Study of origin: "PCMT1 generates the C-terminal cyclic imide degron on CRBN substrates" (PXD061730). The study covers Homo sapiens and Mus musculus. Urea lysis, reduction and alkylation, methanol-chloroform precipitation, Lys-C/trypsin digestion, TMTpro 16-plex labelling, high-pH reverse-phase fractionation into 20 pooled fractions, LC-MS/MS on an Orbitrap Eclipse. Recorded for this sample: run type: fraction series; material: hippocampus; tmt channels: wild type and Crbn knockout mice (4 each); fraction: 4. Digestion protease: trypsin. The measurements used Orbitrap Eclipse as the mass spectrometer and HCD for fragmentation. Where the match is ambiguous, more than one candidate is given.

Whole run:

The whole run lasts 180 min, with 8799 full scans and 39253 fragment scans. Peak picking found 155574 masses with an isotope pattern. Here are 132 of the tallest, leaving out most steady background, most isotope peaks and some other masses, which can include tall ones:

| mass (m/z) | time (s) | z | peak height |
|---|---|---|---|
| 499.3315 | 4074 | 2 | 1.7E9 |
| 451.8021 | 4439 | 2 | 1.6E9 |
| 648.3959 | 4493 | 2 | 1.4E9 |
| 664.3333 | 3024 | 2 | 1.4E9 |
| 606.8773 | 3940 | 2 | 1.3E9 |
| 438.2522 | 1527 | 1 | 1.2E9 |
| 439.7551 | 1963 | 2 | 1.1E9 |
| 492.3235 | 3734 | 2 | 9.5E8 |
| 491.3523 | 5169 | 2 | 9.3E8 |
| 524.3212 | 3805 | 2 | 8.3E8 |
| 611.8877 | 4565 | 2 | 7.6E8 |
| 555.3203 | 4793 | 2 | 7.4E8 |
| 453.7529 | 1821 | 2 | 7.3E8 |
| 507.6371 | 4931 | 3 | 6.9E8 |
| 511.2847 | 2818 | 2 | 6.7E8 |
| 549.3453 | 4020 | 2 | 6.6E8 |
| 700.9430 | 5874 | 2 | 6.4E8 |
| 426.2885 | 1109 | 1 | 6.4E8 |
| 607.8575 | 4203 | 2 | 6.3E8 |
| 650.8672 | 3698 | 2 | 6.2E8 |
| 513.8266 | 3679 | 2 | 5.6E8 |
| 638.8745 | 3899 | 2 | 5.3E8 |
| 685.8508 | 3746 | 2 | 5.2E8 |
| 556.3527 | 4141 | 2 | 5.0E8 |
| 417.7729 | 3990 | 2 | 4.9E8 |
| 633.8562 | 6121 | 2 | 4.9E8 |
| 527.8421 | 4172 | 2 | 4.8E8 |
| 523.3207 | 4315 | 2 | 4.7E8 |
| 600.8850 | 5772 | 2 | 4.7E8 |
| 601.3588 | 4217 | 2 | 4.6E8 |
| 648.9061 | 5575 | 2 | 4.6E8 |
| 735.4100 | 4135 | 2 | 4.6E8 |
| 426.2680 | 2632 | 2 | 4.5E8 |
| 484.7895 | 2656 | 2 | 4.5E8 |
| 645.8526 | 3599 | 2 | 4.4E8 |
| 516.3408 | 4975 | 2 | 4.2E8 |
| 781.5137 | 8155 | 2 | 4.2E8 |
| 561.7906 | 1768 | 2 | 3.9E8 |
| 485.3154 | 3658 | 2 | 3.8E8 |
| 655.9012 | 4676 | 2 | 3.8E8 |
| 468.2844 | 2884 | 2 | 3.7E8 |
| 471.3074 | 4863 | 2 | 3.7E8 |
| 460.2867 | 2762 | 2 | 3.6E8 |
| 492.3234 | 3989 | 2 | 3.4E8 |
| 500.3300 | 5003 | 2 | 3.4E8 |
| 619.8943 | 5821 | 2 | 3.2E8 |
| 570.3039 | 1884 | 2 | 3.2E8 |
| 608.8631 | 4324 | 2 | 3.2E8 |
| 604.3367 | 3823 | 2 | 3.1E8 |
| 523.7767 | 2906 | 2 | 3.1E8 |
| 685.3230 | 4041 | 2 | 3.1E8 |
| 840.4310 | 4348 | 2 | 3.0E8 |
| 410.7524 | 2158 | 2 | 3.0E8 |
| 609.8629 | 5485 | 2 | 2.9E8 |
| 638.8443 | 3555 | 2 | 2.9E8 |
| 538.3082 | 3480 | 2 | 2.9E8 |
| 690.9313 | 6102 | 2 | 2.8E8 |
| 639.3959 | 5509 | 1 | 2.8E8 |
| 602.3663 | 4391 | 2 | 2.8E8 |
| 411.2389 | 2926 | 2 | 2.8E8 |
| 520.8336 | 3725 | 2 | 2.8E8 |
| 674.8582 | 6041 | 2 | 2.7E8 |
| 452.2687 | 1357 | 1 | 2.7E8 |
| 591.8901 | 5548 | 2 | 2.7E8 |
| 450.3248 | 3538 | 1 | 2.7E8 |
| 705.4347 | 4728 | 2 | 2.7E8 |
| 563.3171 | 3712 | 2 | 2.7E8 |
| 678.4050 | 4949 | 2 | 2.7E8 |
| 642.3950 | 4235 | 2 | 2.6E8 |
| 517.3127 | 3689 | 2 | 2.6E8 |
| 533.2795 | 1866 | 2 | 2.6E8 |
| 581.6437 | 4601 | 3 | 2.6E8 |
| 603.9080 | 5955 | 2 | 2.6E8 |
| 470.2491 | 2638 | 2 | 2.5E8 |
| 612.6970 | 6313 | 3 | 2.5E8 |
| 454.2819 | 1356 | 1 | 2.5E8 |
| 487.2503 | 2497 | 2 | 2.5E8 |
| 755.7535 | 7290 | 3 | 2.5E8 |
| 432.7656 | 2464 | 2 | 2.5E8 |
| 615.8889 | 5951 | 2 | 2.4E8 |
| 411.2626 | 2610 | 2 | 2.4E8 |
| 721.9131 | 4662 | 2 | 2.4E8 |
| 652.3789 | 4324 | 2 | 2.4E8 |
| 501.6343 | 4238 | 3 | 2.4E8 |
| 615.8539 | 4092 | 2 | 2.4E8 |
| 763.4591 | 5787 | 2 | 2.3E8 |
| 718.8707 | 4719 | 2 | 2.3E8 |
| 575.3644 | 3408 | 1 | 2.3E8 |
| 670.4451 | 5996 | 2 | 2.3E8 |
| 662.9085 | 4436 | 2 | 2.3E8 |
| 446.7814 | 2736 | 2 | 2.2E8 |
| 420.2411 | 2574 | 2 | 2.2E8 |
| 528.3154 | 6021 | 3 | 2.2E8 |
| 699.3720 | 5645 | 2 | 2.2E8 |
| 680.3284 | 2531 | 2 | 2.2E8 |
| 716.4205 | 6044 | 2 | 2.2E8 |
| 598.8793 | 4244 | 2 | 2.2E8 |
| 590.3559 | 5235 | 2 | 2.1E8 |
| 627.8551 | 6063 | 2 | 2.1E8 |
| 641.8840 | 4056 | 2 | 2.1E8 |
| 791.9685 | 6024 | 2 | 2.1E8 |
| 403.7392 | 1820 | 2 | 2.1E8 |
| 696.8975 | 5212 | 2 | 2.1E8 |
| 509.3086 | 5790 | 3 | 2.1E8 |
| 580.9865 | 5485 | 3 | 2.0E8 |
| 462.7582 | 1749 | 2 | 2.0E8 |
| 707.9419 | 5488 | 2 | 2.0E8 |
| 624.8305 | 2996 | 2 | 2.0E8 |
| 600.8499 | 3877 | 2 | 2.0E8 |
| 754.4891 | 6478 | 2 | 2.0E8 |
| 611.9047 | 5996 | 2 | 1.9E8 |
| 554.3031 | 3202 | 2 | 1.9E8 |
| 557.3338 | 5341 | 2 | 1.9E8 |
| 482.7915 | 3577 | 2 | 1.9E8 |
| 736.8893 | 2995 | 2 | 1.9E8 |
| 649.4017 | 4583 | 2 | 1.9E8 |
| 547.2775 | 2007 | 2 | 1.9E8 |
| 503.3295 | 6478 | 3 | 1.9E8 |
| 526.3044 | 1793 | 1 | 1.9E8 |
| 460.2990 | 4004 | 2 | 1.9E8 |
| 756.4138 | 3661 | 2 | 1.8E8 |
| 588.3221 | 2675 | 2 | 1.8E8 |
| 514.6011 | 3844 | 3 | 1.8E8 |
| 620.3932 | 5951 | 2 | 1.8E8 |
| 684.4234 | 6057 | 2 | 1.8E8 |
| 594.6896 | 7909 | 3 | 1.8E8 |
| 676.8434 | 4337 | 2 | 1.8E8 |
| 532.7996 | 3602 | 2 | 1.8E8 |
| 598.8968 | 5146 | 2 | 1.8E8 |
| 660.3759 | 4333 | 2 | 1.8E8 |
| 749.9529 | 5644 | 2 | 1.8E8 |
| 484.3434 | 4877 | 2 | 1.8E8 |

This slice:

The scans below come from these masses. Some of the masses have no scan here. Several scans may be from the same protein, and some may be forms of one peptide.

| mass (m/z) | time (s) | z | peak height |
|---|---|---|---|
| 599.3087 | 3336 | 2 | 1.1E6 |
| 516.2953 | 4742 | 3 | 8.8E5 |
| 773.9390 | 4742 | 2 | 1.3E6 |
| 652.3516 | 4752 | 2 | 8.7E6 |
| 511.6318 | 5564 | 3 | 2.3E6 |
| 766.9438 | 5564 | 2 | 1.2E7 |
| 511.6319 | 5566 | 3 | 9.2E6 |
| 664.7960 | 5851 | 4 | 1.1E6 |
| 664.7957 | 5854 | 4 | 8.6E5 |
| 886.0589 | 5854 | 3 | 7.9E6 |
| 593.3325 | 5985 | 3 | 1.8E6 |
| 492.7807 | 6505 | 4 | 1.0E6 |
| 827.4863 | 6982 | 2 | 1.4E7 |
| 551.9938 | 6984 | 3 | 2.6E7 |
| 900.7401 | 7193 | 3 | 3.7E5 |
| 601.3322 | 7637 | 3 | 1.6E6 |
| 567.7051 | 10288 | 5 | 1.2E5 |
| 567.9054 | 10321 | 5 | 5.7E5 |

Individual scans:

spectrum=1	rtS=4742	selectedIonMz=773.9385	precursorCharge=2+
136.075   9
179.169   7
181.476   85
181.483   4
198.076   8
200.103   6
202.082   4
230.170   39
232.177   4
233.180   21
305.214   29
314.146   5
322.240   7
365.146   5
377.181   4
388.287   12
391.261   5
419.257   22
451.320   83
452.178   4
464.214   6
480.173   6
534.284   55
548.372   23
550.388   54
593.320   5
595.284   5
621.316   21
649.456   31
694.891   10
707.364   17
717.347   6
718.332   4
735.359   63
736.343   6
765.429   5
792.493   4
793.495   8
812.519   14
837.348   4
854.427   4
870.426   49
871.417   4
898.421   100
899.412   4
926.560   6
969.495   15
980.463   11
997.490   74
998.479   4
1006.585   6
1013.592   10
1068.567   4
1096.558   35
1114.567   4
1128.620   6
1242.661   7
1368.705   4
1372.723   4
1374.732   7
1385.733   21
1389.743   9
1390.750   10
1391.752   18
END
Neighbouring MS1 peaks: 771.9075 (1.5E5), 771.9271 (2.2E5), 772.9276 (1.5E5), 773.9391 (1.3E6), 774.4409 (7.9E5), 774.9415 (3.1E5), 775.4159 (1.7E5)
First choice: [TMTpro]-NDSNYVVK[TMTpro]
Certainty: 99%
Protein: Mast/stem cell growth factor receptor Kit (Kit, P05532) (or a close relative)
Peak annotations: 136.08 [imm Y] | 202.08 [int. SN] | 305.21 [intact tag] | 365.15 [int. SNY] | 377.18 [int. NYV] | 391.26 [a1] | 419.26 [b1] | 451.32 [y1] | 464.21 [int. SNYV] | 480.17 [int. DSNY] | 534.28 [b2] | 550.39 [y2] | 593.32 [a3] | 621.32 [b3] | 649.46 [y3] | 707.36 [a4] | 717.35 [b4-H2O] | 718.33 [b4-NH3] | 735.36 [b4] | 765.43 [parent-NH3 2+] | 812.52 [y4] | 870.43 [a5] | 898.42 [b5] | 926.56 [y5] | 969.50 [a6] | 980.46 [b6-NH3] | 997.49 [b6] | 1013.59 [y6] | 1068.57 [a7] | 1096.56 [b7] | 1128.62 [y7]

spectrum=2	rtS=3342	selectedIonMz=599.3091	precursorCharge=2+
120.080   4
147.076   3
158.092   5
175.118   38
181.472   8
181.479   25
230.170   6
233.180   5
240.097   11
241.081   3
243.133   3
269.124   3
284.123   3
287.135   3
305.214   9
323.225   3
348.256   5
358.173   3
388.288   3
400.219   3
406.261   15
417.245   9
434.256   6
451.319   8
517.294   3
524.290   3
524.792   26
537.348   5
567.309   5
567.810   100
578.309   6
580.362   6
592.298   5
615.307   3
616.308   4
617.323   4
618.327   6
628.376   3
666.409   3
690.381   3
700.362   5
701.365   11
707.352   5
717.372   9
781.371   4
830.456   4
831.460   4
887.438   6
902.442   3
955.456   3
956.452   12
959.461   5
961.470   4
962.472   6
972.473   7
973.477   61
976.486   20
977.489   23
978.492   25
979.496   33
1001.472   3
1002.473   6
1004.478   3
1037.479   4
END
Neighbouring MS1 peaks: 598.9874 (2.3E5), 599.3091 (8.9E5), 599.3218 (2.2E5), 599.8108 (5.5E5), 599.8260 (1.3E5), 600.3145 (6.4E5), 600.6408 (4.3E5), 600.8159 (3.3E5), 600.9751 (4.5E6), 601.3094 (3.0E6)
First choice: [TMTpro]-EM[Oxidation]AELER
Certainty: 90%
Protein: COMM domain-containing protein 5 (Commd5, Q8R395)
Peak annotations: 158.09 [y1-NH3] | 175.12 [y1] | 287.14 [y2-NH3] | 305.21 [intact tag] | 400.22 [y3-NH3] | 406.26 [a1] | 417.25 [y3] | 434.26 [b1] | 517.29 [b2-CH4SO] | 567.31 [parent-CH4SO 2+] | 617.32 [y5] | 700.36 [y6-CH4SO] | 717.37 [b4-CH4SO] | 781.37 [b4] | 830.46 [b5-CH4SO] | 831.46 [b5-CH4SO isotope]

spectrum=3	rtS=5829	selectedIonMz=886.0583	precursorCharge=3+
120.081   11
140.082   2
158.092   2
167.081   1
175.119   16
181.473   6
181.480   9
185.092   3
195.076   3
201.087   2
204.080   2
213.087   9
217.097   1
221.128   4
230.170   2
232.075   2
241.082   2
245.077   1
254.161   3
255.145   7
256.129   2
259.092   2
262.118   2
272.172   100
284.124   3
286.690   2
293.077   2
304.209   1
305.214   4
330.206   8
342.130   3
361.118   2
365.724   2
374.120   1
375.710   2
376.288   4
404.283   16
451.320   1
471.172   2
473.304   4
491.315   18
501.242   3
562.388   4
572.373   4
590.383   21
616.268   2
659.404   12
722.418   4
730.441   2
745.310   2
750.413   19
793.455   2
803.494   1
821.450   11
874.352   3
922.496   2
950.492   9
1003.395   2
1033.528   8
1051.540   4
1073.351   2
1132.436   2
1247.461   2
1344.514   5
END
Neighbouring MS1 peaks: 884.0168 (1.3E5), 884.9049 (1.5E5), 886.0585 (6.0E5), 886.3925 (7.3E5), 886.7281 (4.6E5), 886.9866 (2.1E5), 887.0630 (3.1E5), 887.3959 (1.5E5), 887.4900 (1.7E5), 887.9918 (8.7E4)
First choice: [TMTpro]-VSVC[Carbamidomethyl]AETFNPDEEEEDNDPR
Certainty: 99%
Protein: cAMP-dependent protein kinase type II-alpha regulatory subunit (Prkar2a, P12367)
Peak annotations: 120.08 [imm F] | 158.09 [y1-NH3] | 175.12 [y1] | 185.09 [int. PD-CO] | 201.09 [int. AE] | 204.08 [int. C[Carbamidomethyl]A-CO] | 213.09 [int. PD] | 232.08 [int. C[Carbamidomethyl]A] | 241.08 [int. EE-H2O] | 245.08 [int. DE] | 254.16 [y2-H2O] | 255.15 [y2-NH3] | 259.09 [int. EE] | 262.12 [int. FN] | 272.17 [y2] | 305.21 [intact tag] | 342.13 [int. PDE] | 361.12 [int. C[Carbamidomethyl]AE] | 374.12 [int. DEE] | 376.29 [a1] | 404.28 [b1] | 471.17 [int. PDEE] | 473.30 [b2-H2O] | 491.32 [b2] | 501.24 [y4] | 562.39 [a3] | 572.37 [b3-H2O] | 590.38 [b3] | 616.27 [y5] | 722.42 [a4] | 745.31 [y6] | 750.41 [b4] | 793.46 [a5] | 821.45 [b5] | 874.35 [y7] | 922.50 [a6] | 950.49 [b6] | 1003.40 [y8] | 1033.53 [b7-H2O] | 1051.54 [b7] | 1132.44 [y9] | 1247.46 [y10] | 1344.51 [y11]

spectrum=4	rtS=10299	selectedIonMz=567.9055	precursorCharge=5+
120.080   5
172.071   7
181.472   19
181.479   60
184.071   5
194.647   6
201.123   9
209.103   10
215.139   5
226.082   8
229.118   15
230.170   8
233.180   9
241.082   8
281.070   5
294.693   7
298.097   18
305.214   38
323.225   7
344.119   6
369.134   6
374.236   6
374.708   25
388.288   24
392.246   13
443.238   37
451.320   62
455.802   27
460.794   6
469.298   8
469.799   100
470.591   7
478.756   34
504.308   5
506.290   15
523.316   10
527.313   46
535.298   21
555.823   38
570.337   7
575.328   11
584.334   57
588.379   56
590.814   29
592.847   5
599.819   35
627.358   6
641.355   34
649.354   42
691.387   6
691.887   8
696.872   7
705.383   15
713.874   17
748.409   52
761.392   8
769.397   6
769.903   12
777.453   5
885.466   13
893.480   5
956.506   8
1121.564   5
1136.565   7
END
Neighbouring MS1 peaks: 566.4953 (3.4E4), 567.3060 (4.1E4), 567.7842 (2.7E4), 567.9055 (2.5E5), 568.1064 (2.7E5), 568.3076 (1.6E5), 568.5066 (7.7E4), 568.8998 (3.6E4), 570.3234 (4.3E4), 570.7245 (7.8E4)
First choice: [TMTpro]-SNK[TMTpro]N[Deamidated]GGNQEVEIAHC[Carbamidomethyl]HK[TMTpro]
Certainty: 99%
Protein: cAMP-dependent protein kinase type II-alpha regulatory subunit (Prkar2a, P12367)
Peak annotations: 172.07 [int. GN] | 201.12 [int. EV-CO] | 209.10 [int. AH] | 229.12 [int. EV] | 294.69 [y2 2+] | 298.10 [int. HC[Carbamidomethyl]] | 305.21 [intact tag] | 344.12 [int. N[Deamidated]GGN] | 369.13 [int. AHC[Carbamidomethyl]] | 374.71 [y3 2+] | 392.25 [b1] | 443.24 [y4 2+] | 451.32 [y1] | 460.79 [b3-H2O 2+] | 469.80 [b3 2+] | 478.76 [y5 2+] | 506.29 [b2] | 527.31 [b4 2+] | 535.30 [y6 2+] | 555.82 [b5 2+] | 575.33 [b6-H2O 2+] | 584.33 [b6 2+] | 588.38 [y2] | 590.81 [y7-H2O 2+] | 599.82 [y7 2+] | 641.36 [b7 2+] | 649.35 [y8 2+] | 696.87 [b8-NH3 2+] | 705.38 [b8 2+] | 713.87 [y9 2+] | 748.41 [y3] | 761.39 [b9-NH3 2+] | 769.40 [y10-NH3 2+] | 769.90 [b9 2+] | 885.47 [y4] | 956.51 [y5]

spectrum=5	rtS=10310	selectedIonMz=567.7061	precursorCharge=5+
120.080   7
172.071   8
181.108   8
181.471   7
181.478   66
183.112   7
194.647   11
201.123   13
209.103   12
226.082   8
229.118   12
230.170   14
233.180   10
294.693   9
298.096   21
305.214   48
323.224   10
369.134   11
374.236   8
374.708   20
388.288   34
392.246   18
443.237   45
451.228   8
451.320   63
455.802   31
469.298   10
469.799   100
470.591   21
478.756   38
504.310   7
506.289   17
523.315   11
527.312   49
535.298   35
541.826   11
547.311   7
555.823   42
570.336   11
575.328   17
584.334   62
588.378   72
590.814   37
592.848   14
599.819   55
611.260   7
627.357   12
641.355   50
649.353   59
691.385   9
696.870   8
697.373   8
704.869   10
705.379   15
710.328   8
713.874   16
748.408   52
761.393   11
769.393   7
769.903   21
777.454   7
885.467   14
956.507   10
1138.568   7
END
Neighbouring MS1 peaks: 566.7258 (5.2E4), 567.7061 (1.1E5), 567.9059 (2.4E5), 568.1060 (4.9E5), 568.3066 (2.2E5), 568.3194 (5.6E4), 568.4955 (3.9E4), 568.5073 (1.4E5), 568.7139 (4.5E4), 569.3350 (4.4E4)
Against scan 4, the neutral mass is about 1.00 Da lighter. The peaks in common include scan 4's y4, y4 2+, y5, y5 2+, y6 2+, y7 2+, y8 2+ and y9 2+.
First choice: [TMTpro]-SNK[TMTpro]NGGNQEVEIAHC[Carbamidomethyl]HK[TMTpro]
Certainty: 99%
Protein: cAMP-dependent protein kinase type II-alpha regulatory subunit (Prkar2a, P12367)
Peak annotations: 172.07 [int. NG] | 181.11 [int. AH-CO] | 201.12 [int. EV-CO] | 209.10 [int. AH] | 229.12 [int. EV] | 294.69 [y2 2+] | 298.10 [int. HC[Carbamidomethyl]] | 305.21 [intact tag] | 369.13 [int. AHC[Carbamidomethyl]] | 374.71 [y3 2+] | 392.25 [b1] | 443.24 [y4 2+] | 451.23 [int. EIAH] | 451.32 [y1] | 469.80 [b3 2+] | 478.76 [y5 2+] | 506.29 [b2] | 535.30 [y6 2+] | 575.33 [b6-NH3 2+] | 588.38 [y2] | 590.81 [y7-H2O 2+] | 599.82 [y7 2+] | 649.35 [y8 2+] | 704.87 [y9-H2O 2+] | 713.87 [y9 2+] | 748.41 [y3] | 769.39 [y10-NH3 2+] | 885.47 [y4] | 956.51 [y5]

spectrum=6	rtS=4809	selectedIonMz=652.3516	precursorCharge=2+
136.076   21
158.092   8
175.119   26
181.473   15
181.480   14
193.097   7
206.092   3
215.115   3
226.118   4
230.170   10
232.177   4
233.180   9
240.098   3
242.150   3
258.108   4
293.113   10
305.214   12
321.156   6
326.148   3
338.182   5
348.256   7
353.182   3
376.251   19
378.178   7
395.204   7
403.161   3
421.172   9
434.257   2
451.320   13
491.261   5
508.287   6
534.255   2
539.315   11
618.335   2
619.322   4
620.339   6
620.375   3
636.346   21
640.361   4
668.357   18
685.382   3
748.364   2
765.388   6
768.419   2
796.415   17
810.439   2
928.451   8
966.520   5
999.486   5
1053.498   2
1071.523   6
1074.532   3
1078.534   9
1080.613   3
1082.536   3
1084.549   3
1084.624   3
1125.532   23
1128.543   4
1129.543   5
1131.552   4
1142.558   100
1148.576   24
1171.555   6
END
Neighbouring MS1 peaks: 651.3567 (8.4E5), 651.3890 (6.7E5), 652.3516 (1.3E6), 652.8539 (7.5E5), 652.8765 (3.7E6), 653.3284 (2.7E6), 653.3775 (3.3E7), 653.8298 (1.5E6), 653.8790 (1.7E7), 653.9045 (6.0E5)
First choice: [TMTpro]-AYEQLGYR
Certainty: 99%
Protein: Sodium-coupled neutral amino acid transporter 3 (Slc38a3, Q9DCP2)
Peak annotations: 136.08 [imm Y] | 158.09 [y1-NH3] | 175.12 [y1] | 305.21 [intact tag] | 321.16 [y2-NH3] | 338.18 [y2] | 348.26 [a1] | 376.25 [b1] | 378.18 [y3-NH3] | 395.20 [y3] | 403.16 [int. YEQ-H2O] | 421.17 [int. YEQ] | 491.26 [y4-NH3] | 508.29 [y4] | 534.26 [int. YEQL] | 539.32 [b2] | 619.32 [y5-NH3] | 636.35 [y5] | 640.36 [a3] | 668.36 [b3] | 748.36 [y6-NH3] | 765.39 [y6] | 768.42 [a4] | 796.42 [b4] | 928.45 [y7] | 966.52 [b6]

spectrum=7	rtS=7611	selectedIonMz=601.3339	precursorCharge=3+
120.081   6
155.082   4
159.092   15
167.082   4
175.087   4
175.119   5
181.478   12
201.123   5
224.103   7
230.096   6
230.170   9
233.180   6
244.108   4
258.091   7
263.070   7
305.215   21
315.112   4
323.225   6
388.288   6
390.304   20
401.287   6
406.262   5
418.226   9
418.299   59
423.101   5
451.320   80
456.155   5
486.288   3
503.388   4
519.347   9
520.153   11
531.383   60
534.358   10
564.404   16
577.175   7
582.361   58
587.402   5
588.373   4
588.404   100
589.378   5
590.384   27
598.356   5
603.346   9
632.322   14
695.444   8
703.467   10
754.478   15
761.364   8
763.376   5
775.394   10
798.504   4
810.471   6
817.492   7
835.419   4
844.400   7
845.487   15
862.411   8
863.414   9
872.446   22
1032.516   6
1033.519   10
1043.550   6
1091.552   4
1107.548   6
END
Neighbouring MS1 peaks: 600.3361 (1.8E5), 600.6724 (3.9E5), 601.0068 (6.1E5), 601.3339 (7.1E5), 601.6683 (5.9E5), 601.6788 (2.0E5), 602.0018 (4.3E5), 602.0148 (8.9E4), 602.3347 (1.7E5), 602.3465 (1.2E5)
First choice: [TMTpro]-LLGPC[Carbamidomethyl]M[Oxidation]DIMK[TMTpro]
Certainty: 99%
Protein: cAMP-dependent protein kinase type II-alpha regulatory subunit (Prkar2a, P12367)
Peak annotations: 155.08 [int. GP] | 230.10 [int. PC[Carbamidomethyl]-CO] | 258.09 [int. PC[Carbamidomethyl]] | 263.07 [int. M[Oxidation]D] | 305.22 [intact tag] | 315.11 [int. GPC[Carbamidomethyl]] | 390.30 [a1] | 418.30 [b1] | 423.10 [int. C[Carbamidomethyl]M[Oxidation]D] | 451.32 [y1] | 503.39 [a2] | 520.15 [int. PC[Carbamidomethyl]M[Oxidation]D] | 531.38 [b2] | 582.36 [y2] | 588.40 [b3] | 695.44 [y3] | 810.47 [y4] | 817.49 [a5] | 845.49 [b5] | 1043.55 [b7-CH4SO] | 1107.55 [b7]

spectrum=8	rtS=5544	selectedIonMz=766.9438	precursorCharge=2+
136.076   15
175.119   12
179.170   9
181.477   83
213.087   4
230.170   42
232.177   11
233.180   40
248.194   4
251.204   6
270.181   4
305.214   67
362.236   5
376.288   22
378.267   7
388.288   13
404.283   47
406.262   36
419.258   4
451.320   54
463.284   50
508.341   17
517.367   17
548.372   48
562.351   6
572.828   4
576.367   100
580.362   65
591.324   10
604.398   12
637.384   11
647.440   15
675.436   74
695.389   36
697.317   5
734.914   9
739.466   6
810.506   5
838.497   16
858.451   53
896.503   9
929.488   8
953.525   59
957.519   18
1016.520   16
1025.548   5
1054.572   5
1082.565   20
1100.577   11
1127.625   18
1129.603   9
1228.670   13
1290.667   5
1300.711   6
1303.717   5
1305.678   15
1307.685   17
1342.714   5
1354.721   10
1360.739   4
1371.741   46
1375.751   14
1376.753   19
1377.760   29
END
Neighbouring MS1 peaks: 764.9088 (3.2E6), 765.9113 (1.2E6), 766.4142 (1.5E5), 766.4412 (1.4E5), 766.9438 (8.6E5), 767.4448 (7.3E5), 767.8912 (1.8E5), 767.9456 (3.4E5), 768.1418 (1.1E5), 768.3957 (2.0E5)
First choice: [TMTpro]-TGLVYDEK[TMTpro]
Certainty: 99%
Protein: Protein deacetylase HDAC6 (Hdac6, Q9Z2V5)
Peak annotations: 136.08 [imm Y] | 270.18 [int. GLV] | 305.21 [intact tag] | 378.27 [a1] | 406.26 [b1] | 451.32 [y1] | 463.28 [b2] | 548.37 [a3] | 562.35 [y2-H2O] | 576.37 [b3] | 580.36 [y2] | 647.44 [a4] | 675.44 [b4] | 695.39 [y3] | 810.51 [a5] | 838.50 [b5] | 858.45 [y4] | 953.53 [b6] | 957.52 [y5] | 1054.57 [a7] | 1082.57 [b7] | 1127.63 [y7]

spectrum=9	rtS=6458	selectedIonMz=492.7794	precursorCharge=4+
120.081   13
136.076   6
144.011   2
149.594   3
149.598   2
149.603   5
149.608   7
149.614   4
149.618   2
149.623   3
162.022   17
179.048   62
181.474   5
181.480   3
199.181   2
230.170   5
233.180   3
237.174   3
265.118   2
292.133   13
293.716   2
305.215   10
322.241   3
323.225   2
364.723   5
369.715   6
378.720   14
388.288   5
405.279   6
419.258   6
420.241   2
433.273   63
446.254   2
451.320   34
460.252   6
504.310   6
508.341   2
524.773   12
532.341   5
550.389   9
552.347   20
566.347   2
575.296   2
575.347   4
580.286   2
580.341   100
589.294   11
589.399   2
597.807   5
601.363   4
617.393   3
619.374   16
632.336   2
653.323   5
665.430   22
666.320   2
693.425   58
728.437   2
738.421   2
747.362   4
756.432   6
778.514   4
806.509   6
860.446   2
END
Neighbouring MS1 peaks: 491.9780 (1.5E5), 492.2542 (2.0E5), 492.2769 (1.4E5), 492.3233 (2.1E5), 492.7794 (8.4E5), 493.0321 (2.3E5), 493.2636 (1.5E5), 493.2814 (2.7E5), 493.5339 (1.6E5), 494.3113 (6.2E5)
First choice: [TMTpro]-NISHYEEQLVK[TMTpro]
Certainty: 99%
Protein: cAMP-dependent protein kinase type II-alpha regulatory subunit (Prkar2a, P12367)
Peak annotations: 136.08 [imm Y] | 305.22 [intact tag] | 369.72 [b4-H2O 2+] | 378.72 [b4 2+] | 419.26 [b1] | 451.32 [y1] | 460.25 [b5 2+] | 524.77 [b6 2+] | 532.34 [b2] | 550.39 [y2] | 580.29 [b7-H2O 2+] | 589.29 [b7 2+] | 601.36 [b3-H2O] | 619.37 [b3] | 653.32 [b8 2+] | 728.44 [a4] | 738.42 [b4-H2O] | 756.43 [b4]

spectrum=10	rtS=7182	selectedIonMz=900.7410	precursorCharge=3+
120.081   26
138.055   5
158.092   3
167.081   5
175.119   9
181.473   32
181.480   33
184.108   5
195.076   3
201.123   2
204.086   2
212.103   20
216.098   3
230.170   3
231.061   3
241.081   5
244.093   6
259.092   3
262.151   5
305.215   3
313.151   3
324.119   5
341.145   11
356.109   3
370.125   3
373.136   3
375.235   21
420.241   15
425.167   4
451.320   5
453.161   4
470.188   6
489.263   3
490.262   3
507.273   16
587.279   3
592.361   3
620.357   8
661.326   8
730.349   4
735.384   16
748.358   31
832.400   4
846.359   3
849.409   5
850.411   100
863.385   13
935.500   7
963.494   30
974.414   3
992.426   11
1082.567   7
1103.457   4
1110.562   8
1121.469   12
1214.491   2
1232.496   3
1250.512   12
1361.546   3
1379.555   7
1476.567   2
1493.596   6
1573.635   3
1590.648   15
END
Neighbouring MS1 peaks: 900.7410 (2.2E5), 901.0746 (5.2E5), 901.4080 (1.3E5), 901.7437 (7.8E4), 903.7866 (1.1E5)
First choice: [TMTpro]-DSLDDLFPNEEEEDSGNDLSR
Certainty: 99%
Protein: Kinesin light chain 4 (Klc4, Q9DBS5)
Peak annotations: 120.08 [imm F] | 158.09 [y1-NH3] | 175.12 [y1] | 184.11 [int. PN-CO] | 201.12 [int. SL] | 212.10 [int. PN] | 216.10 [int. NE-CO] | 231.06 [int. DD] | 241.08 [int. EE-H2O] | 244.09 [int. NE] | 259.09 [int. EE] | 262.15 [y2] | 305.22 [intact tag] | 341.15 [int. PNE] | 373.14 [int. NEE] | 375.24 [y3] | 420.24 [b1] | 470.19 [int. PNEE] | 489.26 [b2-H2O] | 490.26 [y4] | 507.27 [b2] | 587.28 [y5-NH3] | 592.36 [a3] | 620.36 [b3] | 661.33 [y6] | 730.35 [y7-H2O] | 735.38 [b4] | 748.36 [y7] | 832.40 [b5-H2O] | 846.36 [y8-NH3] | 850.41 [b5] | 863.39 [y8] | 935.50 [a6] | 963.49 [b6] | 974.41 [y9-H2O] | 992.43 [y9] | 1082.57 [a7] | 1103.46 [y10-H2O] | 1110.56 [b7] | 1121.47 [y10] | 1232.50 [y11-H2O] | 1250.51 [y11] | 1361.55 [y12-H2O] | 1379.56 [y12] | 1476.57 [y13-NH3] | 1493.60 [y13] | 1573.64 [y14-NH3] | 1590.65 [y14]

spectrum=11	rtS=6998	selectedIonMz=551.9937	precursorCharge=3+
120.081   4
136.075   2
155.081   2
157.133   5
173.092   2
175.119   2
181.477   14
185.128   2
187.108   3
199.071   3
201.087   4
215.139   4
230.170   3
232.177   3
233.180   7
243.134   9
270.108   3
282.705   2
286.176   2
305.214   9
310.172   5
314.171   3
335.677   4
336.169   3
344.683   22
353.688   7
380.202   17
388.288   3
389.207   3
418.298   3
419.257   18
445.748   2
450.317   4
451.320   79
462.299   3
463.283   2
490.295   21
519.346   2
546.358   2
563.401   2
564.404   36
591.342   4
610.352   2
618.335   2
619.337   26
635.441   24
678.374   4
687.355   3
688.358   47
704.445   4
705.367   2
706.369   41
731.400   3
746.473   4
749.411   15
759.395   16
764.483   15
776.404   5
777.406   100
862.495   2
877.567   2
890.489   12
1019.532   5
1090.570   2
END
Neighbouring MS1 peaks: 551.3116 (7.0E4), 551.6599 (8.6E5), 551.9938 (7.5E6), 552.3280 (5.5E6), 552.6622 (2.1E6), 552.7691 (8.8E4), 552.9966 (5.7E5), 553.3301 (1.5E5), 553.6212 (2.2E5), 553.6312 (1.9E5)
First choice: [TMTpro]-NAESAIEALK[TMTpro]
Certainty: 99%
Protein: Sarcoplasmic/endoplasmic reticulum calcium ATPase 3 (Atp2a3, Q64518)
Peak annotations: 157.13 [int. AI-CO] | 173.09 [int. AE-CO] | 185.13 [int. AI] | 201.09 [int. AE] | 215.14 [int. IE-CO] | 243.13 [int. IE] | 282.71 [y2 2+] | 305.21 [intact tag] | 314.17 [int. AIE] | 419.26 [b1] | 451.32 [y1] | 462.30 [a2] | 490.30 [b2] | 564.40 [y2] | 591.34 [a3] | 619.34 [b3] | 635.44 [y3] | 678.37 [a4] | 688.36 [b4-H2O] | 706.37 [b4] | 746.47 [y4-H2O] | 749.41 [a5] | 759.40 [b5-H2O] | 764.48 [y4] | 777.41 [b5] | 862.50 [a6] | 877.57 [y5] | 890.49 [b6] | 1019.53 [b7] | 1090.57 [b8]

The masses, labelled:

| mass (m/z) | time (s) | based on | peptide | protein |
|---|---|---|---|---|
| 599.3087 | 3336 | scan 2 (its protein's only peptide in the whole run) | [TMTpro]-EM[Oxidation]AELER | Commd5 (rests on one peptide) |
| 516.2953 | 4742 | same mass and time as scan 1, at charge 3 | [TMTpro]-NDSNYVVK[TMTpro] | Kit (or a close relative) |
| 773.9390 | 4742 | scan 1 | [TMTpro]-NDSNYVVK[TMTpro] | Kit (or a close relative) |
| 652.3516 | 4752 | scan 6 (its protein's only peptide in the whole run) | [TMTpro]-AYEQLGYR | Slc38a3 (rests on one peptide) |
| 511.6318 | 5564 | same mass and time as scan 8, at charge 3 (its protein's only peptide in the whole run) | [TMTpro]-TGLVYDEK[TMTpro] | Hdac6 (rests on one peptide) |
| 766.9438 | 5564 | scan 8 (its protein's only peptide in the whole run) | [TMTpro]-TGLVYDEK[TMTpro] | Hdac6 (rests on one peptide) |
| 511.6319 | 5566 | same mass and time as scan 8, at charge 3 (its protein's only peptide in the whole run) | [TMTpro]-TGLVYDEK[TMTpro] | Hdac6 (rests on one peptide) |
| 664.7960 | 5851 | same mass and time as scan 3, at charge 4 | [TMTpro]-VSVC[Carbamidomethyl]AETFNPDEEEEDNDPR | Prkar2a |
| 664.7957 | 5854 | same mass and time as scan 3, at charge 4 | [TMTpro]-VSVC[Carbamidomethyl]AETFNPDEEEEDNDPR | Prkar2a |
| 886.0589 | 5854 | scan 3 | [TMTpro]-VSVC[Carbamidomethyl]AETFNPDEEEEDNDPR | Prkar2a |
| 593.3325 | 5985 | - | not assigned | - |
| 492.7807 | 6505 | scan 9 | [TMTpro]-NISHYEEQLVK[TMTpro] | Prkar2a |
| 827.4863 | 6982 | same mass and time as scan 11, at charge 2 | [TMTpro]-NAESAIEALK[TMTpro] | Atp2a3 |
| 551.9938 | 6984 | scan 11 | [TMTpro]-NAESAIEALK[TMTpro] | Atp2a3 |
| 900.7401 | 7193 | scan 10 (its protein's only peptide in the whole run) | [TMTpro]-DSLDDLFPNEEEEDSGNDLSR | Klc4 (rests on one peptide) |
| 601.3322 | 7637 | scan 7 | [TMTpro]-LLGPC[Carbamidomethyl]M[Oxidation]DIMK[TMTpro] | Prkar2a |
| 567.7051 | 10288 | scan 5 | [TMTpro]-SNK[TMTpro]NGGNQEVEIAHC[Carbamidomethyl]HK[TMTpro] | Prkar2a |
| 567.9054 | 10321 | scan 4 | [TMTpro]-SNK[TMTpro]N[Deamidated]GGNQEVEIAHC[Carbamidomethyl]HK[TMTpro] | Prkar2a |

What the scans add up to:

- Scans 3, 4, 5, 7 and 9: 4 peptides of cAMP-dependent protein kinase type II-alpha regulatory subunit (Prkar2a, P12367). These scans cover residues 95-114, 313-329, 367-376 and 378-388 of its 401 residues.